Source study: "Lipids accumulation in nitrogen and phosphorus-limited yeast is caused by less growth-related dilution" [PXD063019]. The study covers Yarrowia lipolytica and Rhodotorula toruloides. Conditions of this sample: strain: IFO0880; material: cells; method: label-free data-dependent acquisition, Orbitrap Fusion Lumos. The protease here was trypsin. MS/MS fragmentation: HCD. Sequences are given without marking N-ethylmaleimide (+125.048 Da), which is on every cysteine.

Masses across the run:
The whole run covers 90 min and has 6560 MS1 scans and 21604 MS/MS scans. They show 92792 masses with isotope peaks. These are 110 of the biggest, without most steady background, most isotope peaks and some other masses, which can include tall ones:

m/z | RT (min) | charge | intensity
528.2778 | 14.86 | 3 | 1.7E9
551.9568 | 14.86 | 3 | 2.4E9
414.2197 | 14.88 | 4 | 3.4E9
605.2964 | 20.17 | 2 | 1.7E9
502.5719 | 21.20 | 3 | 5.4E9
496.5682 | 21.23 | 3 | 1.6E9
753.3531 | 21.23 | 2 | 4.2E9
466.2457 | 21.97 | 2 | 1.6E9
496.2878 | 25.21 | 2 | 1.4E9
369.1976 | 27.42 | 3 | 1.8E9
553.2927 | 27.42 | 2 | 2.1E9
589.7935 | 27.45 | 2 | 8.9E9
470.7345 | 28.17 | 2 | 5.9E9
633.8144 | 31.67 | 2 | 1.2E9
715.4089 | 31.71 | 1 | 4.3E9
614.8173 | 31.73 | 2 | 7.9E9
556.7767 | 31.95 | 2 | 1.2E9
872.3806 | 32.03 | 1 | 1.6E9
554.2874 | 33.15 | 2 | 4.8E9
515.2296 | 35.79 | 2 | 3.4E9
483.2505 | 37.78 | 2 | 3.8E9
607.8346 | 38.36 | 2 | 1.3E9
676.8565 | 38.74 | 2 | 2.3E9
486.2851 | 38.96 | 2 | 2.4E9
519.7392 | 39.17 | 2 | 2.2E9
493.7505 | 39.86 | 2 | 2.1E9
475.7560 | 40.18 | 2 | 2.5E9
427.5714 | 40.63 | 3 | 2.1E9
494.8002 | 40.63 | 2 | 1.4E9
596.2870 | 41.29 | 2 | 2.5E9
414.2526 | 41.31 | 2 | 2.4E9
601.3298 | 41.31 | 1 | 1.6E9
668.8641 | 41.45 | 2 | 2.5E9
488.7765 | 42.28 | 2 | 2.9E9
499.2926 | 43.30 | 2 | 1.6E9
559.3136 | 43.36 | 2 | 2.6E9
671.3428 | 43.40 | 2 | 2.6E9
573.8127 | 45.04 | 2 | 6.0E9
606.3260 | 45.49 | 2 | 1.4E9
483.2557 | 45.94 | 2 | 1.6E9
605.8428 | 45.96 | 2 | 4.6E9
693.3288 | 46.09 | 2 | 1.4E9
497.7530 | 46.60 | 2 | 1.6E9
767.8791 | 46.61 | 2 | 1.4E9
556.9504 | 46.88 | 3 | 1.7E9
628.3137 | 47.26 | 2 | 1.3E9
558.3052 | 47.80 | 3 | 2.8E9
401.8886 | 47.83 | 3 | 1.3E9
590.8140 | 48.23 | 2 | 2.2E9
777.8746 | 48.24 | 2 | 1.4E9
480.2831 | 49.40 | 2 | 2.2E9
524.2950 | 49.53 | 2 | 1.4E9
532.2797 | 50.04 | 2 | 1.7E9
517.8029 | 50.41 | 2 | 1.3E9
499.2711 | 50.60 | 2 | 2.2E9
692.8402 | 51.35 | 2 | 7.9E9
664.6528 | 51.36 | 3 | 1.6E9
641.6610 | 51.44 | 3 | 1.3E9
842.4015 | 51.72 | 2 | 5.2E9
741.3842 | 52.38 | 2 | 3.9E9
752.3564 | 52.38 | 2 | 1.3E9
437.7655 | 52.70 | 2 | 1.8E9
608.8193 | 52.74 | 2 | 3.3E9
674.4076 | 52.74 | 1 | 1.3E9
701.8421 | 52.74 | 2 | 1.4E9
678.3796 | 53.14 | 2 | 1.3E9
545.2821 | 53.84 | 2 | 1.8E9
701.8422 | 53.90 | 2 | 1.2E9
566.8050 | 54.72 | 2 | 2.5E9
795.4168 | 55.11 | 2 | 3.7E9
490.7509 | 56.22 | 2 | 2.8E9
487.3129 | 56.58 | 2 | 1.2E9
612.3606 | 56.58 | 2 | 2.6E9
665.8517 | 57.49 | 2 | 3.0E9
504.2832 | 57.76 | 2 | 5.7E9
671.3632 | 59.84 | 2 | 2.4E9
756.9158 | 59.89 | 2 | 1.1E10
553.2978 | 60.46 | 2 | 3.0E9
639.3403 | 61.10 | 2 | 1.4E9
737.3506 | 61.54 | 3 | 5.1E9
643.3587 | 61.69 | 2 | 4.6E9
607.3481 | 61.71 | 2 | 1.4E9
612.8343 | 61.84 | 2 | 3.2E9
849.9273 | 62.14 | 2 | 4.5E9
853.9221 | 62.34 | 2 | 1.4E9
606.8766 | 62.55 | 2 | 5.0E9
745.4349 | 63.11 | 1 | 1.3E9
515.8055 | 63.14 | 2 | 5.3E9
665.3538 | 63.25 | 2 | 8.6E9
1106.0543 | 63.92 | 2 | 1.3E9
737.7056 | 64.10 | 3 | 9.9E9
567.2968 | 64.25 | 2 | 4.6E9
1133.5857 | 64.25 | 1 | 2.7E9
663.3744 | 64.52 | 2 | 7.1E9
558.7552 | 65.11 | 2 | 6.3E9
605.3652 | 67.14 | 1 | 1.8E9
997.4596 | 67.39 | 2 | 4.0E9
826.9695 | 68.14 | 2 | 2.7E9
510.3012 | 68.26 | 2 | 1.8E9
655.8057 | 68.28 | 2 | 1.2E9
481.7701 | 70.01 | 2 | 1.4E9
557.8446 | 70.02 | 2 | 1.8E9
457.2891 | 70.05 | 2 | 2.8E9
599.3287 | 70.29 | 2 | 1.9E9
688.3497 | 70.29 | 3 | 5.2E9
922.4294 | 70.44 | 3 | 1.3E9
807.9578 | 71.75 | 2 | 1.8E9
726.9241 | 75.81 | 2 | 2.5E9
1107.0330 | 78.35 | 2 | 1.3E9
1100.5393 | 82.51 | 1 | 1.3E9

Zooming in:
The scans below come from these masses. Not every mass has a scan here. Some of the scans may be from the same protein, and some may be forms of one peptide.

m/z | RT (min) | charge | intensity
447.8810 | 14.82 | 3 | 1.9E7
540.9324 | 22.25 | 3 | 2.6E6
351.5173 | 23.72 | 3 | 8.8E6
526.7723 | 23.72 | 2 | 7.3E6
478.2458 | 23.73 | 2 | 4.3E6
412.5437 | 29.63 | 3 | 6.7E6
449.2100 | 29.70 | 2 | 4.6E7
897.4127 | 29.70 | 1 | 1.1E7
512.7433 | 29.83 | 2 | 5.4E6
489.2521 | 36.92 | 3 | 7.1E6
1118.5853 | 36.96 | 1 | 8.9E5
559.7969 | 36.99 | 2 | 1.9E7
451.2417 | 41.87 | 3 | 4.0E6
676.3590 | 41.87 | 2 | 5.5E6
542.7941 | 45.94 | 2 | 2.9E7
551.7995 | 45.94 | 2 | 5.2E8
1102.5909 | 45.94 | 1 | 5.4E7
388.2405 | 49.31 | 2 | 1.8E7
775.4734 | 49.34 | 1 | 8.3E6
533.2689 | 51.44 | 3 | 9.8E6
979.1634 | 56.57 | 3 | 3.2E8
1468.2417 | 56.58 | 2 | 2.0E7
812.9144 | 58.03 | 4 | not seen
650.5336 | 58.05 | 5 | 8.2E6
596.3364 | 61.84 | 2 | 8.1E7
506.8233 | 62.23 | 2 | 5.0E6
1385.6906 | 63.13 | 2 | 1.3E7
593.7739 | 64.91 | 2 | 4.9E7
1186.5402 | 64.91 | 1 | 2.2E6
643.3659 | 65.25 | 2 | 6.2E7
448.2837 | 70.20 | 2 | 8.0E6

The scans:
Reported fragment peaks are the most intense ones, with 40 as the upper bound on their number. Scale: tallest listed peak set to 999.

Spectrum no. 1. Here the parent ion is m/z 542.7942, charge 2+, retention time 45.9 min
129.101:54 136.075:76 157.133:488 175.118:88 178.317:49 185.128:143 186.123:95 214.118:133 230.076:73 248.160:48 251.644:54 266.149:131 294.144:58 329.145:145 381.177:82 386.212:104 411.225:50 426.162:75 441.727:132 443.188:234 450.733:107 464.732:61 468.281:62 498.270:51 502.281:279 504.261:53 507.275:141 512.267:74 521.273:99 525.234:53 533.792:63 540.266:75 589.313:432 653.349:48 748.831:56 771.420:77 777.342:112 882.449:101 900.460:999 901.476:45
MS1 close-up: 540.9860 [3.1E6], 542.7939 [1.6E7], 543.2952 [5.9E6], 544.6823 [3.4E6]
Identified fragments: y1+ (175.118); y4+ (502.281); y5+ (589.313); y7+ (771.420); y7++ (386.212); y8+ (900.460); y8++ (450.733); y9++ (507.275); b2+ (185.128); y8-H2O+ (882.449); y8-H2O++ (441.727); y9-H2O++ (498.270); a2+ (157.133); prec-H2O++ (533.792)
What it could be:
1. ALET(-18.01)VSPMVR: fairly high, 85%
Protein: RHTO0S04e11034g1_1 (RHTO0S_04e11034g, A0A061AQL6)

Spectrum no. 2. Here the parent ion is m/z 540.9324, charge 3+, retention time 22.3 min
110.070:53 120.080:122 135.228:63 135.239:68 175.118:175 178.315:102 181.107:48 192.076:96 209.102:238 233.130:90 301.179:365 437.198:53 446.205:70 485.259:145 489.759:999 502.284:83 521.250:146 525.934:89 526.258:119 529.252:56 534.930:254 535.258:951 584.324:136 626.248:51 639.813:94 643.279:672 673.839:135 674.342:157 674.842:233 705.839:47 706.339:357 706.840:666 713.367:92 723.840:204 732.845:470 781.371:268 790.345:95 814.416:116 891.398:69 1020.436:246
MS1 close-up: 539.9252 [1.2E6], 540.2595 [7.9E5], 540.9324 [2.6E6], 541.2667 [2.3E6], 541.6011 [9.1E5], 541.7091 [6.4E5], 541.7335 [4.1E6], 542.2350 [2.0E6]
Identified fragments: y1+ (175.118); y4+ (502.284); y5++ (301.179); y8++ (489.759); y11++ (639.813); y13++ (732.845); b6+ (643.279); b7+ (790.345); b8+ (891.398); b8++ (446.205); b9+ (1020.436); b13++ (723.840); y4-NH3+ (485.259); y5-NH3+ (584.324); y6-NH3+ (713.367); y7-NH3+ (814.416); b6-NH3+ (626.248); b8-H2O++ (437.198); prec-H2O+++ (534.930); prec-NH3+++ (535.258); imm F (120.080)
What it could be:
1. RGEGQDFTEVGNRR: high, 99%
Protein: Proteophosphoglycan 5 (FGENESH: predicted gene_5.364, A0A0K3CDH1)

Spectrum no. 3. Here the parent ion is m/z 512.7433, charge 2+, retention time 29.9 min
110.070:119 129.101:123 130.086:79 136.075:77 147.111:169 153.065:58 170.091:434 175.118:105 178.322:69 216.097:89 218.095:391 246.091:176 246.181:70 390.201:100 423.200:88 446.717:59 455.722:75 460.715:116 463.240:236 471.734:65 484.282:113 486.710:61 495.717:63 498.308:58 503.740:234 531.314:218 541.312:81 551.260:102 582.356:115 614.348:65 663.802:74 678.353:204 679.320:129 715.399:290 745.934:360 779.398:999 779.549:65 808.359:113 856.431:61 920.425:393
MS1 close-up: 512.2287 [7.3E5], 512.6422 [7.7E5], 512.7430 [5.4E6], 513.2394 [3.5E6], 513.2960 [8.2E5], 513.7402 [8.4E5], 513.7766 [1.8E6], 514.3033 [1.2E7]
Identified fragments: y1+ (147.111); y2+ (246.181); y5+ (531.314); y6+ (678.353); y7+ (779.398); y7++ (390.201); y8++ (455.722); b2+ (246.091); y1-H2O+ (129.101); y1-NH3+ (130.086); y6-CH4SO+ (614.348); y7-CH4SO+ (715.399); y8-H2O++ (446.717); a2+ (218.095); prec-H2O++ (503.740)
What it could be:
1. NMTM(+15.99)GDIVK: high, 99%
Protein: branched-chain-amino-acid transaminase (AAT19DRAFT_14610, A0A2T0A8C0)

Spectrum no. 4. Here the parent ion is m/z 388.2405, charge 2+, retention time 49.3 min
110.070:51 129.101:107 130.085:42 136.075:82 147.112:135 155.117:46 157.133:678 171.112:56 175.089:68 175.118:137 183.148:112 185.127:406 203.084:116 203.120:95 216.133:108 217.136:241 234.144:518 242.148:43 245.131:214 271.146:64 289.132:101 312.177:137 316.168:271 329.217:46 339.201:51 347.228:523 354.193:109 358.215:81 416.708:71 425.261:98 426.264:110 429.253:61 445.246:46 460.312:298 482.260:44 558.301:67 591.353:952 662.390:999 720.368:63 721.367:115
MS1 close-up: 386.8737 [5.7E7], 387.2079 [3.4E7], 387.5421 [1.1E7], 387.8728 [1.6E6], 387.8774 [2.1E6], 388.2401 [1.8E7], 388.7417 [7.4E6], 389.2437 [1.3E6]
Identified fragments: y1+ (147.112); y2+ (234.144); y3+ (347.228); y4+ (460.312); y5+ (591.353); y6+ (662.390); b2+ (185.127); b3+ (316.168); b4+ (429.253); y1-H2O+ (129.101); y1-NH3+ (130.085); y2-H2O+ (216.133); y3-H2O+ (329.217); a2+ (157.133); internal-AM-CO (175.089); internal-AM (203.084); internal-MI-CO (217.136); internal-MI (245.131); internal-MIL (358.215); internal-MILS (445.246)
What it could be:
1. LAMILSK: high, 99%
Protein: BY PROTMAP: gi|472587935|gb|EMS25431.1| a-pheromone processing metallopeptidase ste23 [Rhodosporidium toruloides NP11] gi|647401563|emb|CDR47887.1| RHTO0S15e03290g1_1 [Rhodosporidium toruloides] (FGENESH: predicted gene_7.401, A0A0K3CI19)

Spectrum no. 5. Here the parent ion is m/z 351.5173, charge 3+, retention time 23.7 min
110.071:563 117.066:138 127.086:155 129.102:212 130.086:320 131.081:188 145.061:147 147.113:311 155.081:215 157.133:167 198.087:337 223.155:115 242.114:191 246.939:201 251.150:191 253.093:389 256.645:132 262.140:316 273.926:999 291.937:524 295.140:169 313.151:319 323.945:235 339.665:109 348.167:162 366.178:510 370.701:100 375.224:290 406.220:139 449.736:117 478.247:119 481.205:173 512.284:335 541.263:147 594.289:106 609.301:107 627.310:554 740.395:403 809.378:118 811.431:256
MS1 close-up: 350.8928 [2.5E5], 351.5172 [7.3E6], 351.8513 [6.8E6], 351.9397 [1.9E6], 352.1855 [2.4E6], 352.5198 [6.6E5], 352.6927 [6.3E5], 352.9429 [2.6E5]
Identified fragments: y1+ (147.113); y2+ (262.140); y3+ (375.224); y4+ (512.284); y4++ (256.645); y5+ (627.310); y6+ (740.395); y6++ (370.701); y7+ (811.431); y7++ (406.220); y8++ (449.736); y9++ (478.247); b2+ (155.081); b3+ (242.114); b4+ (313.151); b6+ (541.263); b7++ (339.665); y1-H2O+ (129.102); y1-NH3+ (130.086); y5-H2O+ (609.301); b4-H2O+ (295.140); a2+ (127.086); internal-GS-CO (117.066); internal-GS (145.061); internal-HL-CO (223.155); internal-HL (251.150); internal-DH (253.093); internal-IDH (366.178); internal-DHLD (481.205); imm H (110.071)
What it could be:
1. PGSAIDHLDK: high, 99%
Protein: BY PROTMAP: gi|472587935|gb|EMS25431.1| a-pheromone processing metallopeptidase ste23 [Rhodosporidium toruloides NP11] gi|647401563|emb|CDR47887.1| RHTO0S15e03290g1_1 [Rhodosporidium toruloides] (FGENESH: predicted gene_7.401, A0A0K3CI19)

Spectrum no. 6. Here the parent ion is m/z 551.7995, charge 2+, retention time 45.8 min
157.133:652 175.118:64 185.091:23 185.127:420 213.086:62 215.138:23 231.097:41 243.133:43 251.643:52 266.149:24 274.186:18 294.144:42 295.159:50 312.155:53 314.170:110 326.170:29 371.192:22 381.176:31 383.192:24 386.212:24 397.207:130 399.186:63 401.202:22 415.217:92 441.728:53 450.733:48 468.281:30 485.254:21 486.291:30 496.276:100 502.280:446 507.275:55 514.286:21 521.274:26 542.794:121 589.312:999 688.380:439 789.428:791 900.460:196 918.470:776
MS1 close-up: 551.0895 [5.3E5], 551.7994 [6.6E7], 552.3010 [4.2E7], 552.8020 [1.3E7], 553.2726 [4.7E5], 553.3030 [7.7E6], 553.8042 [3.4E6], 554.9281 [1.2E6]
Compared with scan 1, the neutral mass is about 18.01 Da heavier. Shared peaks include scan 1's b2+, y1+, y4+ and y5+. Shifted by that mass: scan 1's y7+ to 789.428, y8+ to 918.470.
Identified fragments: y1+ (175.118); y2+ (274.186); y4+ (502.280); y5+ (589.312); y5++ (295.159); y6+ (688.380); y7+ (789.428); y8+ (918.470); b2+ (185.127); b3+ (314.170); b4+ (415.217); b5+ (514.286); y4-NH3+ (485.254); y7-H2O++ (386.212); y8-H2O+ (900.460); y8-H2O++ (450.733); y9-H2O++ (507.275); b4-H2O+ (397.207); b5-H2O+ (496.276); a2+ (157.133); a5+ (486.291); prec-H2O++ (542.794); internal-SP (185.091); internal-ET-H2O (213.086); internal-LE-CO (215.138); internal-ET (231.097); internal-LE (243.133)
What it could be:
1. ALETVSPMVR: high, 99%
Protein: RHTO0S04e11034g1_1 (RHTO0S_04e11034g, A0A061AQL6)

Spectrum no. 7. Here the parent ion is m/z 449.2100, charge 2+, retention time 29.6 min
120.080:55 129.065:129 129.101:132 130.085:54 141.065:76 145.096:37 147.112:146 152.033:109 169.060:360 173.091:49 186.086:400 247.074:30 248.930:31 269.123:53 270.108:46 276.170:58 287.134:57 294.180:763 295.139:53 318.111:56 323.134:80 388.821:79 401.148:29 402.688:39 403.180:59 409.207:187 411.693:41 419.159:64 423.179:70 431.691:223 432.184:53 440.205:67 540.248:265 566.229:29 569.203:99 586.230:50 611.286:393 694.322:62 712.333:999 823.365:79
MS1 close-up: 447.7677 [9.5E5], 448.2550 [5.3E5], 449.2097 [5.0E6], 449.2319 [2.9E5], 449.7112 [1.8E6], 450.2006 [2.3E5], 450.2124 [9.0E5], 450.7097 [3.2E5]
Identified fragments: y1+ (147.112); y2+ (294.180); y3+ (409.207); y4+ (540.248); y5+ (611.286); y6+ (712.333); b2+ (186.086); b3+ (287.134); y1-H2O+ (129.101); y1-NH3+ (130.085); y2-H2O+ (276.170); y6-H2O+ (694.322); y7-NH3+ (823.365); y7-H2O++ (411.693); b2-NH3+ (169.060); b3-H2O+ (269.123); b3-NH3+ (270.108); b6-H2O+ (586.230); prec-H2O++ (440.205); internal-TA-CO (145.096); internal-TA (173.091); internal-MD (247.074); internal-AMD (318.111); internal-TAMD (419.159); imm F (120.080)
What it could be:
1. GQTAMDFK: high, 99%
Protein: UTP--glucose-1-phosphate uridylyltransferase (RHTO0S_02e00452g, A0A061AFK2)

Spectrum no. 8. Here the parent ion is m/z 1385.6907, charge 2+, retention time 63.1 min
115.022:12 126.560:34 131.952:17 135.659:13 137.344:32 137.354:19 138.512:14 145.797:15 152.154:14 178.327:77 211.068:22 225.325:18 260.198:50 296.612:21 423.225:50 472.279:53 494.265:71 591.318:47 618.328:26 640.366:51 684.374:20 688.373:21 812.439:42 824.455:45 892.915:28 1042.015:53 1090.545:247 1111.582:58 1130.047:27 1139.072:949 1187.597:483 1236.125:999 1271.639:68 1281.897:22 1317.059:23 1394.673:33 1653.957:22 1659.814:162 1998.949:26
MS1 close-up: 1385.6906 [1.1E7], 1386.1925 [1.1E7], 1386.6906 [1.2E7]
Identified fragments: y2+ (260.198); y4+ (472.279); y6+ (640.366); y8+ (824.455); y13+ (1394.673); y16+ (1659.814); y20++ (1042.015); y21++ (1090.545); y22++ (1139.072); y23++ (1187.597); y24++ (1236.125); y25++ (1271.639); b5+ (494.265); b6+ (591.318); b7+ (688.373); b11+ (1111.582); internal-PPPPTQ (618.328)
What it could be:
1. IDAPPPPPPTQPPAPSCASPSPAPDLK: fairly high, 90%
Protein: Actin cytoskeleton-regulatory complex protein PAN1 (FGENESH: predicted gene_11.110, A0A0K3CLC6)

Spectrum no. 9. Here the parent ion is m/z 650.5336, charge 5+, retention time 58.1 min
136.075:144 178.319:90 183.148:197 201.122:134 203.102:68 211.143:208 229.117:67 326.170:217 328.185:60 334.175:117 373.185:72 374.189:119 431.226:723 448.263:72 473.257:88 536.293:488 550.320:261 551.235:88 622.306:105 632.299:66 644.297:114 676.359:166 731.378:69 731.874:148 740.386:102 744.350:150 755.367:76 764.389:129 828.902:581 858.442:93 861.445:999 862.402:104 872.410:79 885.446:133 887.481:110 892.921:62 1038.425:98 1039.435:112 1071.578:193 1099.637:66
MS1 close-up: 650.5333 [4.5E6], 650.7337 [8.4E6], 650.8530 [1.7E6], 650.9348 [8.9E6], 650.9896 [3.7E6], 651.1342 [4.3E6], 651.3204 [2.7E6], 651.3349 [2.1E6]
Identified fragments: y7+ (858.442); y12++ (676.359); y13++ (740.386); y15++ (861.445); b13++ (764.389); b14++ (828.902); b15++ (885.446); y13-H2O++ (731.378); y13-NH3++ (731.874); b13-H2O++ (755.367)
What it could be:
1. GRFEPDEPIRQTTEIQAVSHVVQENNVR: low, 60%
Protein: RHTO0S15e04170g1_1 (RHTO0S_15e04170g, A0A061BDC1), if the peptide is right

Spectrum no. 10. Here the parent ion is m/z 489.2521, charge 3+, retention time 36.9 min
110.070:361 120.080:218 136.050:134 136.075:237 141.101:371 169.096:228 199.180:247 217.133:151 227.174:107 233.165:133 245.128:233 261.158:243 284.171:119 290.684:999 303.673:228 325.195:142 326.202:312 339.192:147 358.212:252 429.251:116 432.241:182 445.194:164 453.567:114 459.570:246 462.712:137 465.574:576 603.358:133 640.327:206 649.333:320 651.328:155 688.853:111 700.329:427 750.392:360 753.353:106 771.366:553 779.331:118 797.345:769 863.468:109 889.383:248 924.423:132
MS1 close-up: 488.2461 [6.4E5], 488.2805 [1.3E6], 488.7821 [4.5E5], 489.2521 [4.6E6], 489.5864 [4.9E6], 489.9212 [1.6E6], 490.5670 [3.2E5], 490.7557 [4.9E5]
Identified fragments: y2+ (284.171); y6+ (700.329); y7+ (771.366); y8+ (924.423); y8++ (462.712); y11++ (649.333); y12+++ (465.574); b2+ (169.096); b4+ (429.251); y7-H2O+ (753.353); y11-H2O++ (640.327); y12-H2O++ (688.853); b6-H2O++ (339.192); a2+ (141.101); internal-PFI (358.212); imm H (110.070); imm F (120.080)
What it could be:
1. APFIIH(+15.99)ATDEAHK: fairly high, 90%
Protein: Laccase (AAT19DRAFT_9364, A0A2T0A206)

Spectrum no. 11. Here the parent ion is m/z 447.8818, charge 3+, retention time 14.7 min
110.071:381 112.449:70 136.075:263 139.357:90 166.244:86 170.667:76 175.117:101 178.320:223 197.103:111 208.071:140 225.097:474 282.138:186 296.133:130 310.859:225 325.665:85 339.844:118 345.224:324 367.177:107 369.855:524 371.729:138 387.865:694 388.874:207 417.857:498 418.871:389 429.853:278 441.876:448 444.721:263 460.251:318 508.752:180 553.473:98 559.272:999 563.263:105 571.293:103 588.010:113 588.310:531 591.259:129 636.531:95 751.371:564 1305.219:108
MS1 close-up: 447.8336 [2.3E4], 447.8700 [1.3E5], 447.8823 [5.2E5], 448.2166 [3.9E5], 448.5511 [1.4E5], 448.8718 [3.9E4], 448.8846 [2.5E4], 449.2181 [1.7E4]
Identified fragments: y1+ (175.117); y3+ (345.224); y4+ (460.251); y5+ (588.310); y6+ (751.371); y7++ (444.721); y9++ (508.752); y10++ (559.272); y11+++ (418.871); b2+ (225.097); b6+ (591.259); b6++ (296.133); y5-NH3+ (571.293); a2+ (197.103); a6+ (563.263); prec-H2O+++ (441.876); imm H (110.071); imm Y (136.075)
What it could be:
1. SHTGAHYQDGLR: high, 99%
Protein: Laccase (AAT19DRAFT_9364, A0A2T0A206)

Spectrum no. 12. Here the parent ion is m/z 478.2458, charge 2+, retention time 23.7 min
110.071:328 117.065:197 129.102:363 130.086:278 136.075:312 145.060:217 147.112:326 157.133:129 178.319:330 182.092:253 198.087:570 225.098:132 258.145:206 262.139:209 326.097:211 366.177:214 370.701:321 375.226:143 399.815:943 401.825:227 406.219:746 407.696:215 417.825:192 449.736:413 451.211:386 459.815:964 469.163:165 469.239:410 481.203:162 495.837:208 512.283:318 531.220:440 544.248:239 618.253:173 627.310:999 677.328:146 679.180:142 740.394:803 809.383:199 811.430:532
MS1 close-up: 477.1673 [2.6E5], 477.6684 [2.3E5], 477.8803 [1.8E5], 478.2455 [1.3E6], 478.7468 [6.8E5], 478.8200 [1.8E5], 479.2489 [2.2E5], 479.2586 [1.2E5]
Compared with scan 5, the neutral mass is about 97.05 Da lighter. The two peak together, so the shorter may have broken off the longer in the ion source. The peaks in common include that scan's y3+, y4+, y5+, y6+, y6++, y7+, y7++ and y8++. Shifted by that mass: scan 5's b3+ to 145.060 (b2+ here).
Identified fragments: y1+ (147.112); y2+ (262.139); y3+ (375.226); y4+ (512.283); y5+ (627.310); y6+ (740.394); y6++ (370.701); y7+ (811.430); y7++ (406.219); y8++ (449.736); b2+ (145.060); b8+ (809.383); y1-H2O+ (129.102); y1-NH3+ (130.086); b3-H2O+ (198.087); a2+ (117.065); prec-H2O++ (469.239); internal-IDH (366.177); internal-DHLD (481.203); imm H (110.071)
What it could be:
1. GSAIDHLDK: high, 99%
Protein: BY PROTMAP: gi|472587935|gb|EMS25431.1| a-pheromone processing metallopeptidase ste23 [Rhodosporidium toruloides NP11] gi|647401563|emb|CDR47887.1| RHTO0S15e03290g1_1 [Rhodosporidium toruloides] (FGENESH: predicted gene_7.401, A0A0K3CI19)

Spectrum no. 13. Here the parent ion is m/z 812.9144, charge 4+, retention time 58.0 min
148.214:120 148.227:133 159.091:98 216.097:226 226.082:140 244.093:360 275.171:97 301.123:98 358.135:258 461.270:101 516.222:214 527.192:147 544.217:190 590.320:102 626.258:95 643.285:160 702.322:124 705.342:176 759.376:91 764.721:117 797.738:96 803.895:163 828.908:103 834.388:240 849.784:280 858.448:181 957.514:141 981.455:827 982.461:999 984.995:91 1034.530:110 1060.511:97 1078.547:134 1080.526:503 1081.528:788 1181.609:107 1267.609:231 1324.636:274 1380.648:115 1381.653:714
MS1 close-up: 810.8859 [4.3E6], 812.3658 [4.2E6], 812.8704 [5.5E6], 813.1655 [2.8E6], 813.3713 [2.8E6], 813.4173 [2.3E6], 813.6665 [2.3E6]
Identified fragments: y6+ (759.376); y7+ (858.448); y8+ (957.514); y10+ (1181.609); y22+++ (849.784); b6+ (702.322); b14++ (828.908); b17++ (984.995); b18++ (1034.530); b20+++ (764.721); b21+++ (797.738); b12-NH3++ (705.342)
What it could be:
1. GRFEPDEPIRQTTEIQAVSHVVQENNVR: fairly high, 90%
Protein: RHTO0S15e04170g1_1 (RHTO0S_15e04170g, A0A061BDC1)
Probably mixed in: NEGGWVFEDESVQK, 2+, precursor 812.37. Ions: b2+ (244.093); y2+ (275.171); b4+ (358.135); y4+ (461.270); b5+ (544.217); y5+ (590.320); b6+ (643.285); y7+ (834.388); y8+ (981.455); y9+ (1080.526); y12+ (1380.648)

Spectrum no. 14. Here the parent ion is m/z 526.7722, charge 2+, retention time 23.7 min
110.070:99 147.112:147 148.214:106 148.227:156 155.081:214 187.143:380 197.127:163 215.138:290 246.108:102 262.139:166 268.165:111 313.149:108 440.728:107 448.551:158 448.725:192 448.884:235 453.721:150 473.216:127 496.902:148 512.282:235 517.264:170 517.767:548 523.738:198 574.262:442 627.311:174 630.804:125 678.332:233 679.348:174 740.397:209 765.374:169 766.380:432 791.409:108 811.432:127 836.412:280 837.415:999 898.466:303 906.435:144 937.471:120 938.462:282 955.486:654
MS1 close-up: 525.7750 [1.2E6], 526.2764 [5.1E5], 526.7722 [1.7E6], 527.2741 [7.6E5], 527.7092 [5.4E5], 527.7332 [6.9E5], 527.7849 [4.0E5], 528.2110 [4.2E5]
Same neutral mass as scan 5, at another charge and at about the same time. Shared peaks include that scan's b2+, b4+, y1+, y2+, y4+, y5+, y6+ and y7+.
Identified fragments: y1+ (147.112); y2+ (262.139); y4+ (512.282); y5+ (627.311); y6+ (740.397); y7+ (811.432); y8+ (898.466); y9+ (955.486); b2+ (155.081); b4+ (313.149); b7+ (678.332); b8+ (791.409); b9+ (906.435); b9++ (453.721); y8-H2O++ (440.728); y9-H2O+ (937.471); y9-NH3+ (938.462); prec-H2O++ (517.767); imm H (110.070)
What it could be:
1. PGSAIDHLDK: high, 99%
Protein: BY PROTMAP: gi|472587935|gb|EMS25431.1| a-pheromone processing metallopeptidase ste23 [Rhodosporidium toruloides NP11] gi|647401563|emb|CDR47887.1| RHTO0S15e03290g1_1 [Rhodosporidium toruloides] (FGENESH: predicted gene_7.401, A0A0K3CI19)

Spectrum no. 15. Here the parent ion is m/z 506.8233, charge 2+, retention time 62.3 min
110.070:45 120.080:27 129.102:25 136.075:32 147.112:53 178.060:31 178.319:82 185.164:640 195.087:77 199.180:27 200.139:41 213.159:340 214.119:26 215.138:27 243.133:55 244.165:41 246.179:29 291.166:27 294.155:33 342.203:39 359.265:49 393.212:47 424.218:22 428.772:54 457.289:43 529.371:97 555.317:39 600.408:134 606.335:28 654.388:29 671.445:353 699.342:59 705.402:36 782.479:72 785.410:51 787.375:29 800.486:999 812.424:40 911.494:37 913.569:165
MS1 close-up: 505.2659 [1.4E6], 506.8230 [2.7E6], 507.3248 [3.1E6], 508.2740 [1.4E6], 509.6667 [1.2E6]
Identified fragments: y1+ (147.112); y2+ (246.179); y3+ (359.265); y5+ (529.371); y6+ (600.408); y7+ (671.445); y8+ (800.486); y9+ (913.569); y9++ (457.289); b2+ (213.159); b3+ (342.203); b7+ (654.388); y1-H2O+ (129.102); y8-H2O+ (782.479); a2+ (185.164); internal-LE-CO (215.138); internal-LE (243.133)
What it could be:
1. VLEAAGLLVK: high, 99%
Protein: Actin cytoskeleton-regulatory complex protein PAN1 (FGENESH: predicted gene_11.110, A0A0K3CLC6)

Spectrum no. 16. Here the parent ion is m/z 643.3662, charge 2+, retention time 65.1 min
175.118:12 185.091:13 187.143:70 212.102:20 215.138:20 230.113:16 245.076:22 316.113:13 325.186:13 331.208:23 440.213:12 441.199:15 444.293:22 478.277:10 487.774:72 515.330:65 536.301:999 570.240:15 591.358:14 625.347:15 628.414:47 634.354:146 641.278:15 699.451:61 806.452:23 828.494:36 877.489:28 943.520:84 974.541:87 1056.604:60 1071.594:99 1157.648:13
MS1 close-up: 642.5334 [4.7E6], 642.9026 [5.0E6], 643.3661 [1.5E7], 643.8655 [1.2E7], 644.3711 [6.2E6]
Identified fragments: y1+ (175.118); y4+ (478.277); y5+ (591.358); y7+ (806.452); y8+ (877.489); y9+ (974.541); y9++ (487.774); y10+ (1071.594); y10++ (536.301); b2+ (215.138); a2+ (187.143)
What it could be:
1. TIPPASQLVFGR: high, 98%
Protein: branched-chain-amino-acid transaminase (AAT19DRAFT_14610, A0A2T0A8C0)
Probably mixed in: QTIDEAIALGVR, 2+, precursor 643.36. Ions: b2+ (230.113); y3+ (331.208); y4+ (444.293); y5+ (515.330); y6+ (628.414); y7+ (699.451); y8+ (828.494); y9+ (943.520); y10+ (1056.604); y11+ (1157.648)

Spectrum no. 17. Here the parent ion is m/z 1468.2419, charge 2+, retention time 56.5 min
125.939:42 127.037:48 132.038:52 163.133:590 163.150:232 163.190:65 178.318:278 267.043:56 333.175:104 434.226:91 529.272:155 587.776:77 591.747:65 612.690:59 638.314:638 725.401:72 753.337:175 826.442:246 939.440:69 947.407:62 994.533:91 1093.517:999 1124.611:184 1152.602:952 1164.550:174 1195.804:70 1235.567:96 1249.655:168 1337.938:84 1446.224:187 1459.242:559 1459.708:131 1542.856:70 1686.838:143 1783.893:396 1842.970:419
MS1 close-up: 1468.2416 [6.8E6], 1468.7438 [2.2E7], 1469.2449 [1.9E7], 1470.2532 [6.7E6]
Identified fragments: y3+ (333.175); y4+ (434.226); y6+ (638.314); y7+ (753.337); y9+ (939.440); y11+ (1093.517); y12+ (1164.550); y18+ (1686.838); y19+ (1783.893); b5+ (529.272); b7+ (725.401); b8+ (826.442); b10+ (994.533); b12+ (1152.602); b13+ (1249.655); b20+ (1842.970); a12+ (1124.611); prec-H2O++ (1459.242)
What it could be:
1. RSPSTPVTPASAPPPVGTAAPGSVDGFTGEK: high, 99%
Protein: branched-chain-amino-acid transaminase (AAT19DRAFT_14610, A0A2T0A8C0)

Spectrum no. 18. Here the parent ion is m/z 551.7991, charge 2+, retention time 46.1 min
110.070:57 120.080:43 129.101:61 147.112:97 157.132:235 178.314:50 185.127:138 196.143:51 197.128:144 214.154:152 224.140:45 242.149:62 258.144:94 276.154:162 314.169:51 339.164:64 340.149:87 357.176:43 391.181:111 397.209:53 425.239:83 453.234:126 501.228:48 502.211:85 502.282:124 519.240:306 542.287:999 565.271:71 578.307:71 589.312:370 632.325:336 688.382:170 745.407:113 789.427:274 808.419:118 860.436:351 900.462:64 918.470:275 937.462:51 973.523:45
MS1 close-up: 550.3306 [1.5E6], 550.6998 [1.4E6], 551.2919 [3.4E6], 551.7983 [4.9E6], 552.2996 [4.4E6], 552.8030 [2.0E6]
The same precursor as scan 6 and at about the same time. Shared peaks include scan 6's b2+, b3+, y4+, y5+, y6+, y7+ and y8+.
Identified fragments: y4+ (502.282); y5+ (589.312); y6+ (688.382); y7+ (789.427); y8+ (918.470); b2+ (185.127); b3+ (314.169); y8-H2O+ (900.462); b4-H2O+ (397.209); a2+ (157.132)
What it could be:
1. ALETVSPMVR: high, 98%
Protein: RHTO0S04e11034g1_1 (RHTO0S_04e11034g, A0A061AQL6)
Probably mixed in: QLDLIQDEK, 2+, precursor 551.29. Ions: y1+ (147.112); b2+ (242.149); y2+ (276.154); b3+ (357.176); y3+ (391.181); y4+ (519.240); y5+ (632.325); y6+ (745.407); y7+ (860.436); y8+ (973.523)

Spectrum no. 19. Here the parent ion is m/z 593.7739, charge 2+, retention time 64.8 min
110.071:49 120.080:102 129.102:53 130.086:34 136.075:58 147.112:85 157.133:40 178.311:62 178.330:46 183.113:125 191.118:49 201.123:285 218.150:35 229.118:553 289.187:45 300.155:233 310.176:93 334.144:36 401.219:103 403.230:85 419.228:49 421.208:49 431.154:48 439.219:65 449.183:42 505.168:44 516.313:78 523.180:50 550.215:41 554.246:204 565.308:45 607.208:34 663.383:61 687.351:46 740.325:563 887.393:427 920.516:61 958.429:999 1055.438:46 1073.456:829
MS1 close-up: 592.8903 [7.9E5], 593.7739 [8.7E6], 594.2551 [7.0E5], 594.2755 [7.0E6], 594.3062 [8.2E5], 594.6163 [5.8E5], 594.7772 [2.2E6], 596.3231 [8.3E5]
Identified fragments: y1+ (147.112); y2+ (310.176); y3+ (439.219); y4+ (554.246); y5+ (740.325); y6+ (887.393); y7+ (958.429); y8+ (1073.456); b2+ (229.118); b3+ (300.155); y1-H2O+ (129.102); y1-NH3+ (130.086); y3-H2O+ (421.208); y8-H2O+ (1055.438); a2+ (201.123); internal-WDE (431.154); internal-FWD (449.183); imm F (120.080); imm Y (136.075)
What it could be:
1. IDAFWDEYK: high, 99%
Protein: BY PROTMAP: gi|472587935|gb|EMS25431.1| a-pheromone processing metallopeptidase ste23 [Rhodosporidium toruloides NP11] gi|647401563|emb|CDR47887.1| RHTO0S15e03290g1_1 [Rhodosporidium toruloides] (FGENESH: predicted gene_7.401, A0A0K3CI19)

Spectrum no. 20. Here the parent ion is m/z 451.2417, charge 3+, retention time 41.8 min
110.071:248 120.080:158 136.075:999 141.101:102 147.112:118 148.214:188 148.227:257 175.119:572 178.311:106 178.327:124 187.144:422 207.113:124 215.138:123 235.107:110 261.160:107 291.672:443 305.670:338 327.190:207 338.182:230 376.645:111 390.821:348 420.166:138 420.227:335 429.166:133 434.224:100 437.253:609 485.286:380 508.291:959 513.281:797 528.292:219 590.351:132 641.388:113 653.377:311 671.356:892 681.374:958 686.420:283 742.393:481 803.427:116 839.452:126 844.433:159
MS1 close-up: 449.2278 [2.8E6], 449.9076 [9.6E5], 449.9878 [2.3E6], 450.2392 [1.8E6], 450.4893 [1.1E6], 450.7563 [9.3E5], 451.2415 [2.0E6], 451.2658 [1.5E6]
Identified fragments: y1+ (175.119); y2+ (338.182); y3+ (437.253); y4+ (508.291); y5+ (671.356); y6+ (742.393); y7+ (839.452); y7++ (420.227); b5+ (513.281); b6++ (305.670); b7+ (681.374); b8+ (844.433); a5+ (485.286); a7+ (653.377); internal-AY-CO (207.113); internal-AY (235.107); imm Y (136.075)
What it could be:
1. GREGLPAYAVYR: high, 99%
Protein: BY PROTMAP: gi|472587935|gb|EMS25431.1| a-pheromone processing metallopeptidase ste23 [Rhodosporidium toruloides NP11] gi|647401563|emb|CDR47887.1| RHTO0S15e03290g1_1 [Rhodosporidium toruloides] (FGENESH: predicted gene_7.401, A0A0K3CI19)

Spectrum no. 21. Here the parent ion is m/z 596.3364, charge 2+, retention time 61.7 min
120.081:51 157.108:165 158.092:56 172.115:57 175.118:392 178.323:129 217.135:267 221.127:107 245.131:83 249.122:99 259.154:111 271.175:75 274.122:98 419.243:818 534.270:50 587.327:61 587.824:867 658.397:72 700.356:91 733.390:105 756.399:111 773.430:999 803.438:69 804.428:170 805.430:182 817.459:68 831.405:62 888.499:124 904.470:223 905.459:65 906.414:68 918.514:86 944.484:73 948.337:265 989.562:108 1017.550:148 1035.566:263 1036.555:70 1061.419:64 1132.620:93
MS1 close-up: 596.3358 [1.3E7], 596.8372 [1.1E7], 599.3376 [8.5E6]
Identified fragments: y1+ (175.118); y3+ (419.243); y4+ (534.270); y7+ (817.459); y8+ (888.499); y9+ (1035.566); b6+ (658.397); b7+ (773.430); b8+ (904.470); b9+ (1017.550); y1-H2O+ (157.108); y1-NH3+ (158.092); y2-NH3+ (271.175); b7-NH3+ (756.399); a9+ (989.562); prec-H2O++ (587.327); prec-NH3++ (587.824); internal-MI-CO (217.135); internal-MI (245.131); imm F (120.081)
What it could be:
1. RFAIVADMIR: high, 99%
Protein: BY PROTMAP: gi|472587935|gb|EMS25431.1| a-pheromone processing metallopeptidase ste23 [Rhodosporidium toruloides NP11] gi|647401563|emb|CDR47887.1| RHTO0S15e03290g1_1 [Rhodosporidium toruloides] (FGENESH: predicted gene_7.401, A0A0K3CI19)

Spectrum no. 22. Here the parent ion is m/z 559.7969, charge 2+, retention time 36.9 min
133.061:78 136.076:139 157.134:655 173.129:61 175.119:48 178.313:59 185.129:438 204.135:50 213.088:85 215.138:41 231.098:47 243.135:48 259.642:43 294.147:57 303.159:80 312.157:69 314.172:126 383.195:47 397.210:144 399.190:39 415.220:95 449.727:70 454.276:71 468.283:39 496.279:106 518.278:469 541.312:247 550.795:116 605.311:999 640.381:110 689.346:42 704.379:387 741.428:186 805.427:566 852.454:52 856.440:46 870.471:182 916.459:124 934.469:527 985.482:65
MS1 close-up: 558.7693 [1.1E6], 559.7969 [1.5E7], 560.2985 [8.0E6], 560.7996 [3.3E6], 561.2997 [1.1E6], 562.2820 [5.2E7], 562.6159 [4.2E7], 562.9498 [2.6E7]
Against scan 6, this peptide measures about 15.99 Da heavier. Recurring here: that scan's b2+, b3+, b4+ and y1+. Moved by the same mass, divided by the ion's charge: that scan's y4+ to 518.278, y5+ to 605.311, y5++ to 303.159, y6+ to 704.379, y7+ to 805.427.
Identified fragments: y1+ (175.119); y4+ (518.278); y5+ (605.311); y5++ (303.159); y6+ (704.379); y7+ (805.427); y8+ (934.469); b2+ (185.129); b3+ (314.172); b4+ (415.220); y4-CH4SO+ (454.276); y5-CH4SO+ (541.312); y6-CH4SO+ (640.381); y7-CH4SO+ (741.428); y8-CH4SO+ (870.471); y8-H2O+ (916.459); b4-H2O+ (397.210); b5-H2O+ (496.279); a2+ (157.134); prec-H2O++ (550.795); internal-ET-H2O (213.088); internal-LE-CO (215.138); internal-ET (231.098); internal-LE (243.135)
What it could be:
1. ALETVSPM(+15.99)VR: high, 99%
Protein: RHTO0S04e11034g1_1 (RHTO0S_04e11034g, A0A061AQL6)

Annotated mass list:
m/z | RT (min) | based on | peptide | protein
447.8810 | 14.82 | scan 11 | SHTGAHYQDGLR | Laccase (A0A2T0A206)
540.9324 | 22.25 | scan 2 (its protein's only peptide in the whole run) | RGEGQDFTEVGNRR | Proteophosphoglycan 5 (A0A0K3CDH1) (rests on one peptide)
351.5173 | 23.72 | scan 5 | PGSAIDHLDK | BY PROTMAP: gi|472587935|gb|EMS25431.1| a-pheromone processing metallopeptidase ste23 [Rhodosporidium toruloides NP11] gi|647401563|emb|CDR47887.1| RHTO0S15e03290g1_1 [Rhodosporidium toruloides] (A0A0K3CI19)
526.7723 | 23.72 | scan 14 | PGSAIDHLDK | BY PROTMAP: gi|472587935|gb|EMS25431.1| a-pheromone processing metallopeptidase ste23 [Rhodosporidium toruloides NP11] gi|647401563|emb|CDR47887.1| RHTO0S15e03290g1_1 [Rhodosporidium toruloides] (A0A0K3CI19)
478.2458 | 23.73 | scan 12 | GSAIDHLDK | BY PROTMAP: gi|472587935|gb|EMS25431.1| a-pheromone processing metallopeptidase ste23 [Rhodosporidium toruloides NP11] gi|647401563|emb|CDR47887.1| RHTO0S15e03290g1_1 [Rhodosporidium toruloides] (A0A0K3CI19)
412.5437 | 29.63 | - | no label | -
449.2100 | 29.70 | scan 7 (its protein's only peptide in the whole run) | GQTAMDFK | UTP--glucose-1-phosphate uridylyltransferase (A0A061AFK2) (rests on one peptide)
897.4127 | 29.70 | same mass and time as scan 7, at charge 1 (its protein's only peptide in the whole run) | GQTAMDFK | UTP--glucose-1-phosphate uridylyltransferase (A0A061AFK2) (rests on one peptide)
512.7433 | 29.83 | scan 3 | NMTM(+15.99)GDIVK | branched-chain-amino-acid transaminase (A0A2T0A8C0)
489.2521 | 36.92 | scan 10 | APFIIH(+15.99)ATDEAHK | Laccase (A0A2T0A206)
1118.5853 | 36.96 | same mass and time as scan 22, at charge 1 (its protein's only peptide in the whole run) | ALETVSPM(+15.99)VR | RHTO0S04e11034g1_1 (A0A061AQL6) (rests on one peptide)
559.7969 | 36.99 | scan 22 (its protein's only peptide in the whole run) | ALETVSPM(+15.99)VR | RHTO0S04e11034g1_1 (A0A061AQL6) (rests on one peptide)
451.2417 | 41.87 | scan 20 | GREGLPAYAVYR | BY PROTMAP: gi|472587935|gb|EMS25431.1| a-pheromone processing metallopeptidase ste23 [Rhodosporidium toruloides NP11] gi|647401563|emb|CDR47887.1| RHTO0S15e03290g1_1 [Rhodosporidium toruloides] (A0A0K3CI19)
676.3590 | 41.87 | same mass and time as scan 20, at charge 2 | GREGLPAYAVYR | BY PROTMAP: gi|472587935|gb|EMS25431.1| a-pheromone processing metallopeptidase ste23 [Rhodosporidium toruloides NP11] gi|647401563|emb|CDR47887.1| RHTO0S15e03290g1_1 [Rhodosporidium toruloides] (A0A0K3CI19)
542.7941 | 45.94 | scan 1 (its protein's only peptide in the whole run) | ALET(-18.01)VSPMVR | RHTO0S04e11034g1_1 (A0A061AQL6) (rests on one peptide)
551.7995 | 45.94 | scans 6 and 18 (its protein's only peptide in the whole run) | ALETVSPMVR | RHTO0S04e11034g1_1 (A0A061AQL6) (rests on one peptide)
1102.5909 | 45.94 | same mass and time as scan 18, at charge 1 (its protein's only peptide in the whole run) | ALETVSPMVR | RHTO0S04e11034g1_1 (A0A061AQL6) (rests on one peptide)
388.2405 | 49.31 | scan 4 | LAMILSK | BY PROTMAP: gi|472587935|gb|EMS25431.1| a-pheromone processing metallopeptidase ste23 [Rhodosporidium toruloides NP11] gi|647401563|emb|CDR47887.1| RHTO0S15e03290g1_1 [Rhodosporidium toruloides] (A0A0K3CI19)
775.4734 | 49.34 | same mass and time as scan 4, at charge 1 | LAMILSK | BY PROTMAP: gi|472587935|gb|EMS25431.1| a-pheromone processing metallopeptidase ste23 [Rhodosporidium toruloides NP11] gi|647401563|emb|CDR47887.1| RHTO0S15e03290g1_1 [Rhodosporidium toruloides] (A0A0K3CI19)
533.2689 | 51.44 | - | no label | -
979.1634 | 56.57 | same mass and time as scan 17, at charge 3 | RSPSTPVTPASAPPPVGTAAPGSVDGFTGEK | branched-chain-amino-acid transaminase (A0A2T0A8C0)
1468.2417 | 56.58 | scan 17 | RSPSTPVTPASAPPPVGTAAPGSVDGFTGEK | branched-chain-amino-acid transaminase (A0A2T0A8C0)
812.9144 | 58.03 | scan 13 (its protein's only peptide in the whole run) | GRFEPDEPIRQTTEIQAVSHVVQENNVR | RHTO0S15e04170g1_1 (A0A061BDC1) (rests on one peptide)
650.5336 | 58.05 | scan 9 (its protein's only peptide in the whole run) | GRFEPDEPIRQTTEIQAVSHVVQENNVR (uncertain) | RHTO0S15e04170g1_1 (A0A061BDC1), if the peptide is right (rests on one peptide)
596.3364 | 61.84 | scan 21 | RFAIVADMIR | BY PROTMAP: gi|472587935|gb|EMS25431.1| a-pheromone processing metallopeptidase ste23 [Rhodosporidium toruloides NP11] gi|647401563|emb|CDR47887.1| RHTO0S15e03290g1_1 [Rhodosporidium toruloides] (A0A0K3CI19)
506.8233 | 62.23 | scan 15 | VLEAAGLLVK | Actin cytoskeleton-regulatory complex protein PAN1 (A0A0K3CLC6)
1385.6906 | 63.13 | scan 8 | IDAPPPPPPTQPPAPSCASPSPAPDLK | Actin cytoskeleton-regulatory complex protein PAN1 (A0A0K3CLC6)
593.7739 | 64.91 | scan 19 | IDAFWDEYK | BY PROTMAP: gi|472587935|gb|EMS25431.1| a-pheromone processing metallopeptidase ste23 [Rhodosporidium toruloides NP11] gi|647401563|emb|CDR47887.1| RHTO0S15e03290g1_1 [Rhodosporidium toruloides] (A0A0K3CI19)
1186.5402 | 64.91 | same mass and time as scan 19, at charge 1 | IDAFWDEYK | BY PROTMAP: gi|472587935|gb|EMS25431.1| a-pheromone processing metallopeptidase ste23 [Rhodosporidium toruloides NP11] gi|647401563|emb|CDR47887.1| RHTO0S15e03290g1_1 [Rhodosporidium toruloides] (A0A0K3CI19)
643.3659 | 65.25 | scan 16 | TIPPASQLVFGR | branched-chain-amino-acid transaminase (A0A2T0A8C0)
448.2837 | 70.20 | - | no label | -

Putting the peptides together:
- Scans 3, 16 and 17: 3 peptides of branched-chain-amino-acid transaminase (AAT19DRAFT_14610, A0A2T0A8C0). These scans cover residues 34-64, 86-97 and 369-377 of its 447 residues.
- Scans 4, 5, 12, 14, 19, 20 and 21: 6 peptides of BY PROTMAP: gi|472587935|gb|EMS25431.1| a-pheromone processing metallopeptidase ste23 [Rhodosporidium toruloides NP11] gi|647401563|emb|CDR47887.1| RHTO0S15e03290g1_1 [Rhodosporidium toruloides] (FGENESH: predicted gene_7.401, A0A0K3CI19). These scans cover residues 79-88, 96-107, 493-499, 719-728 and 922-930 of its 1130 residues.
- Scans 8 and 15: 2 peptides of Actin cytoskeleton-regulatory complex protein PAN1 (FGENESH: predicted gene_11.110, A0A0K3CLC6). These scans cover residues 569-595 and 1290-1299 of its 1801 residues.
- Scans 10 and 11: 2 peptides of Laccase (AAT19DRAFT_9364, A0A2T0A206). These scans cover residues 124-148 of its 633 residues.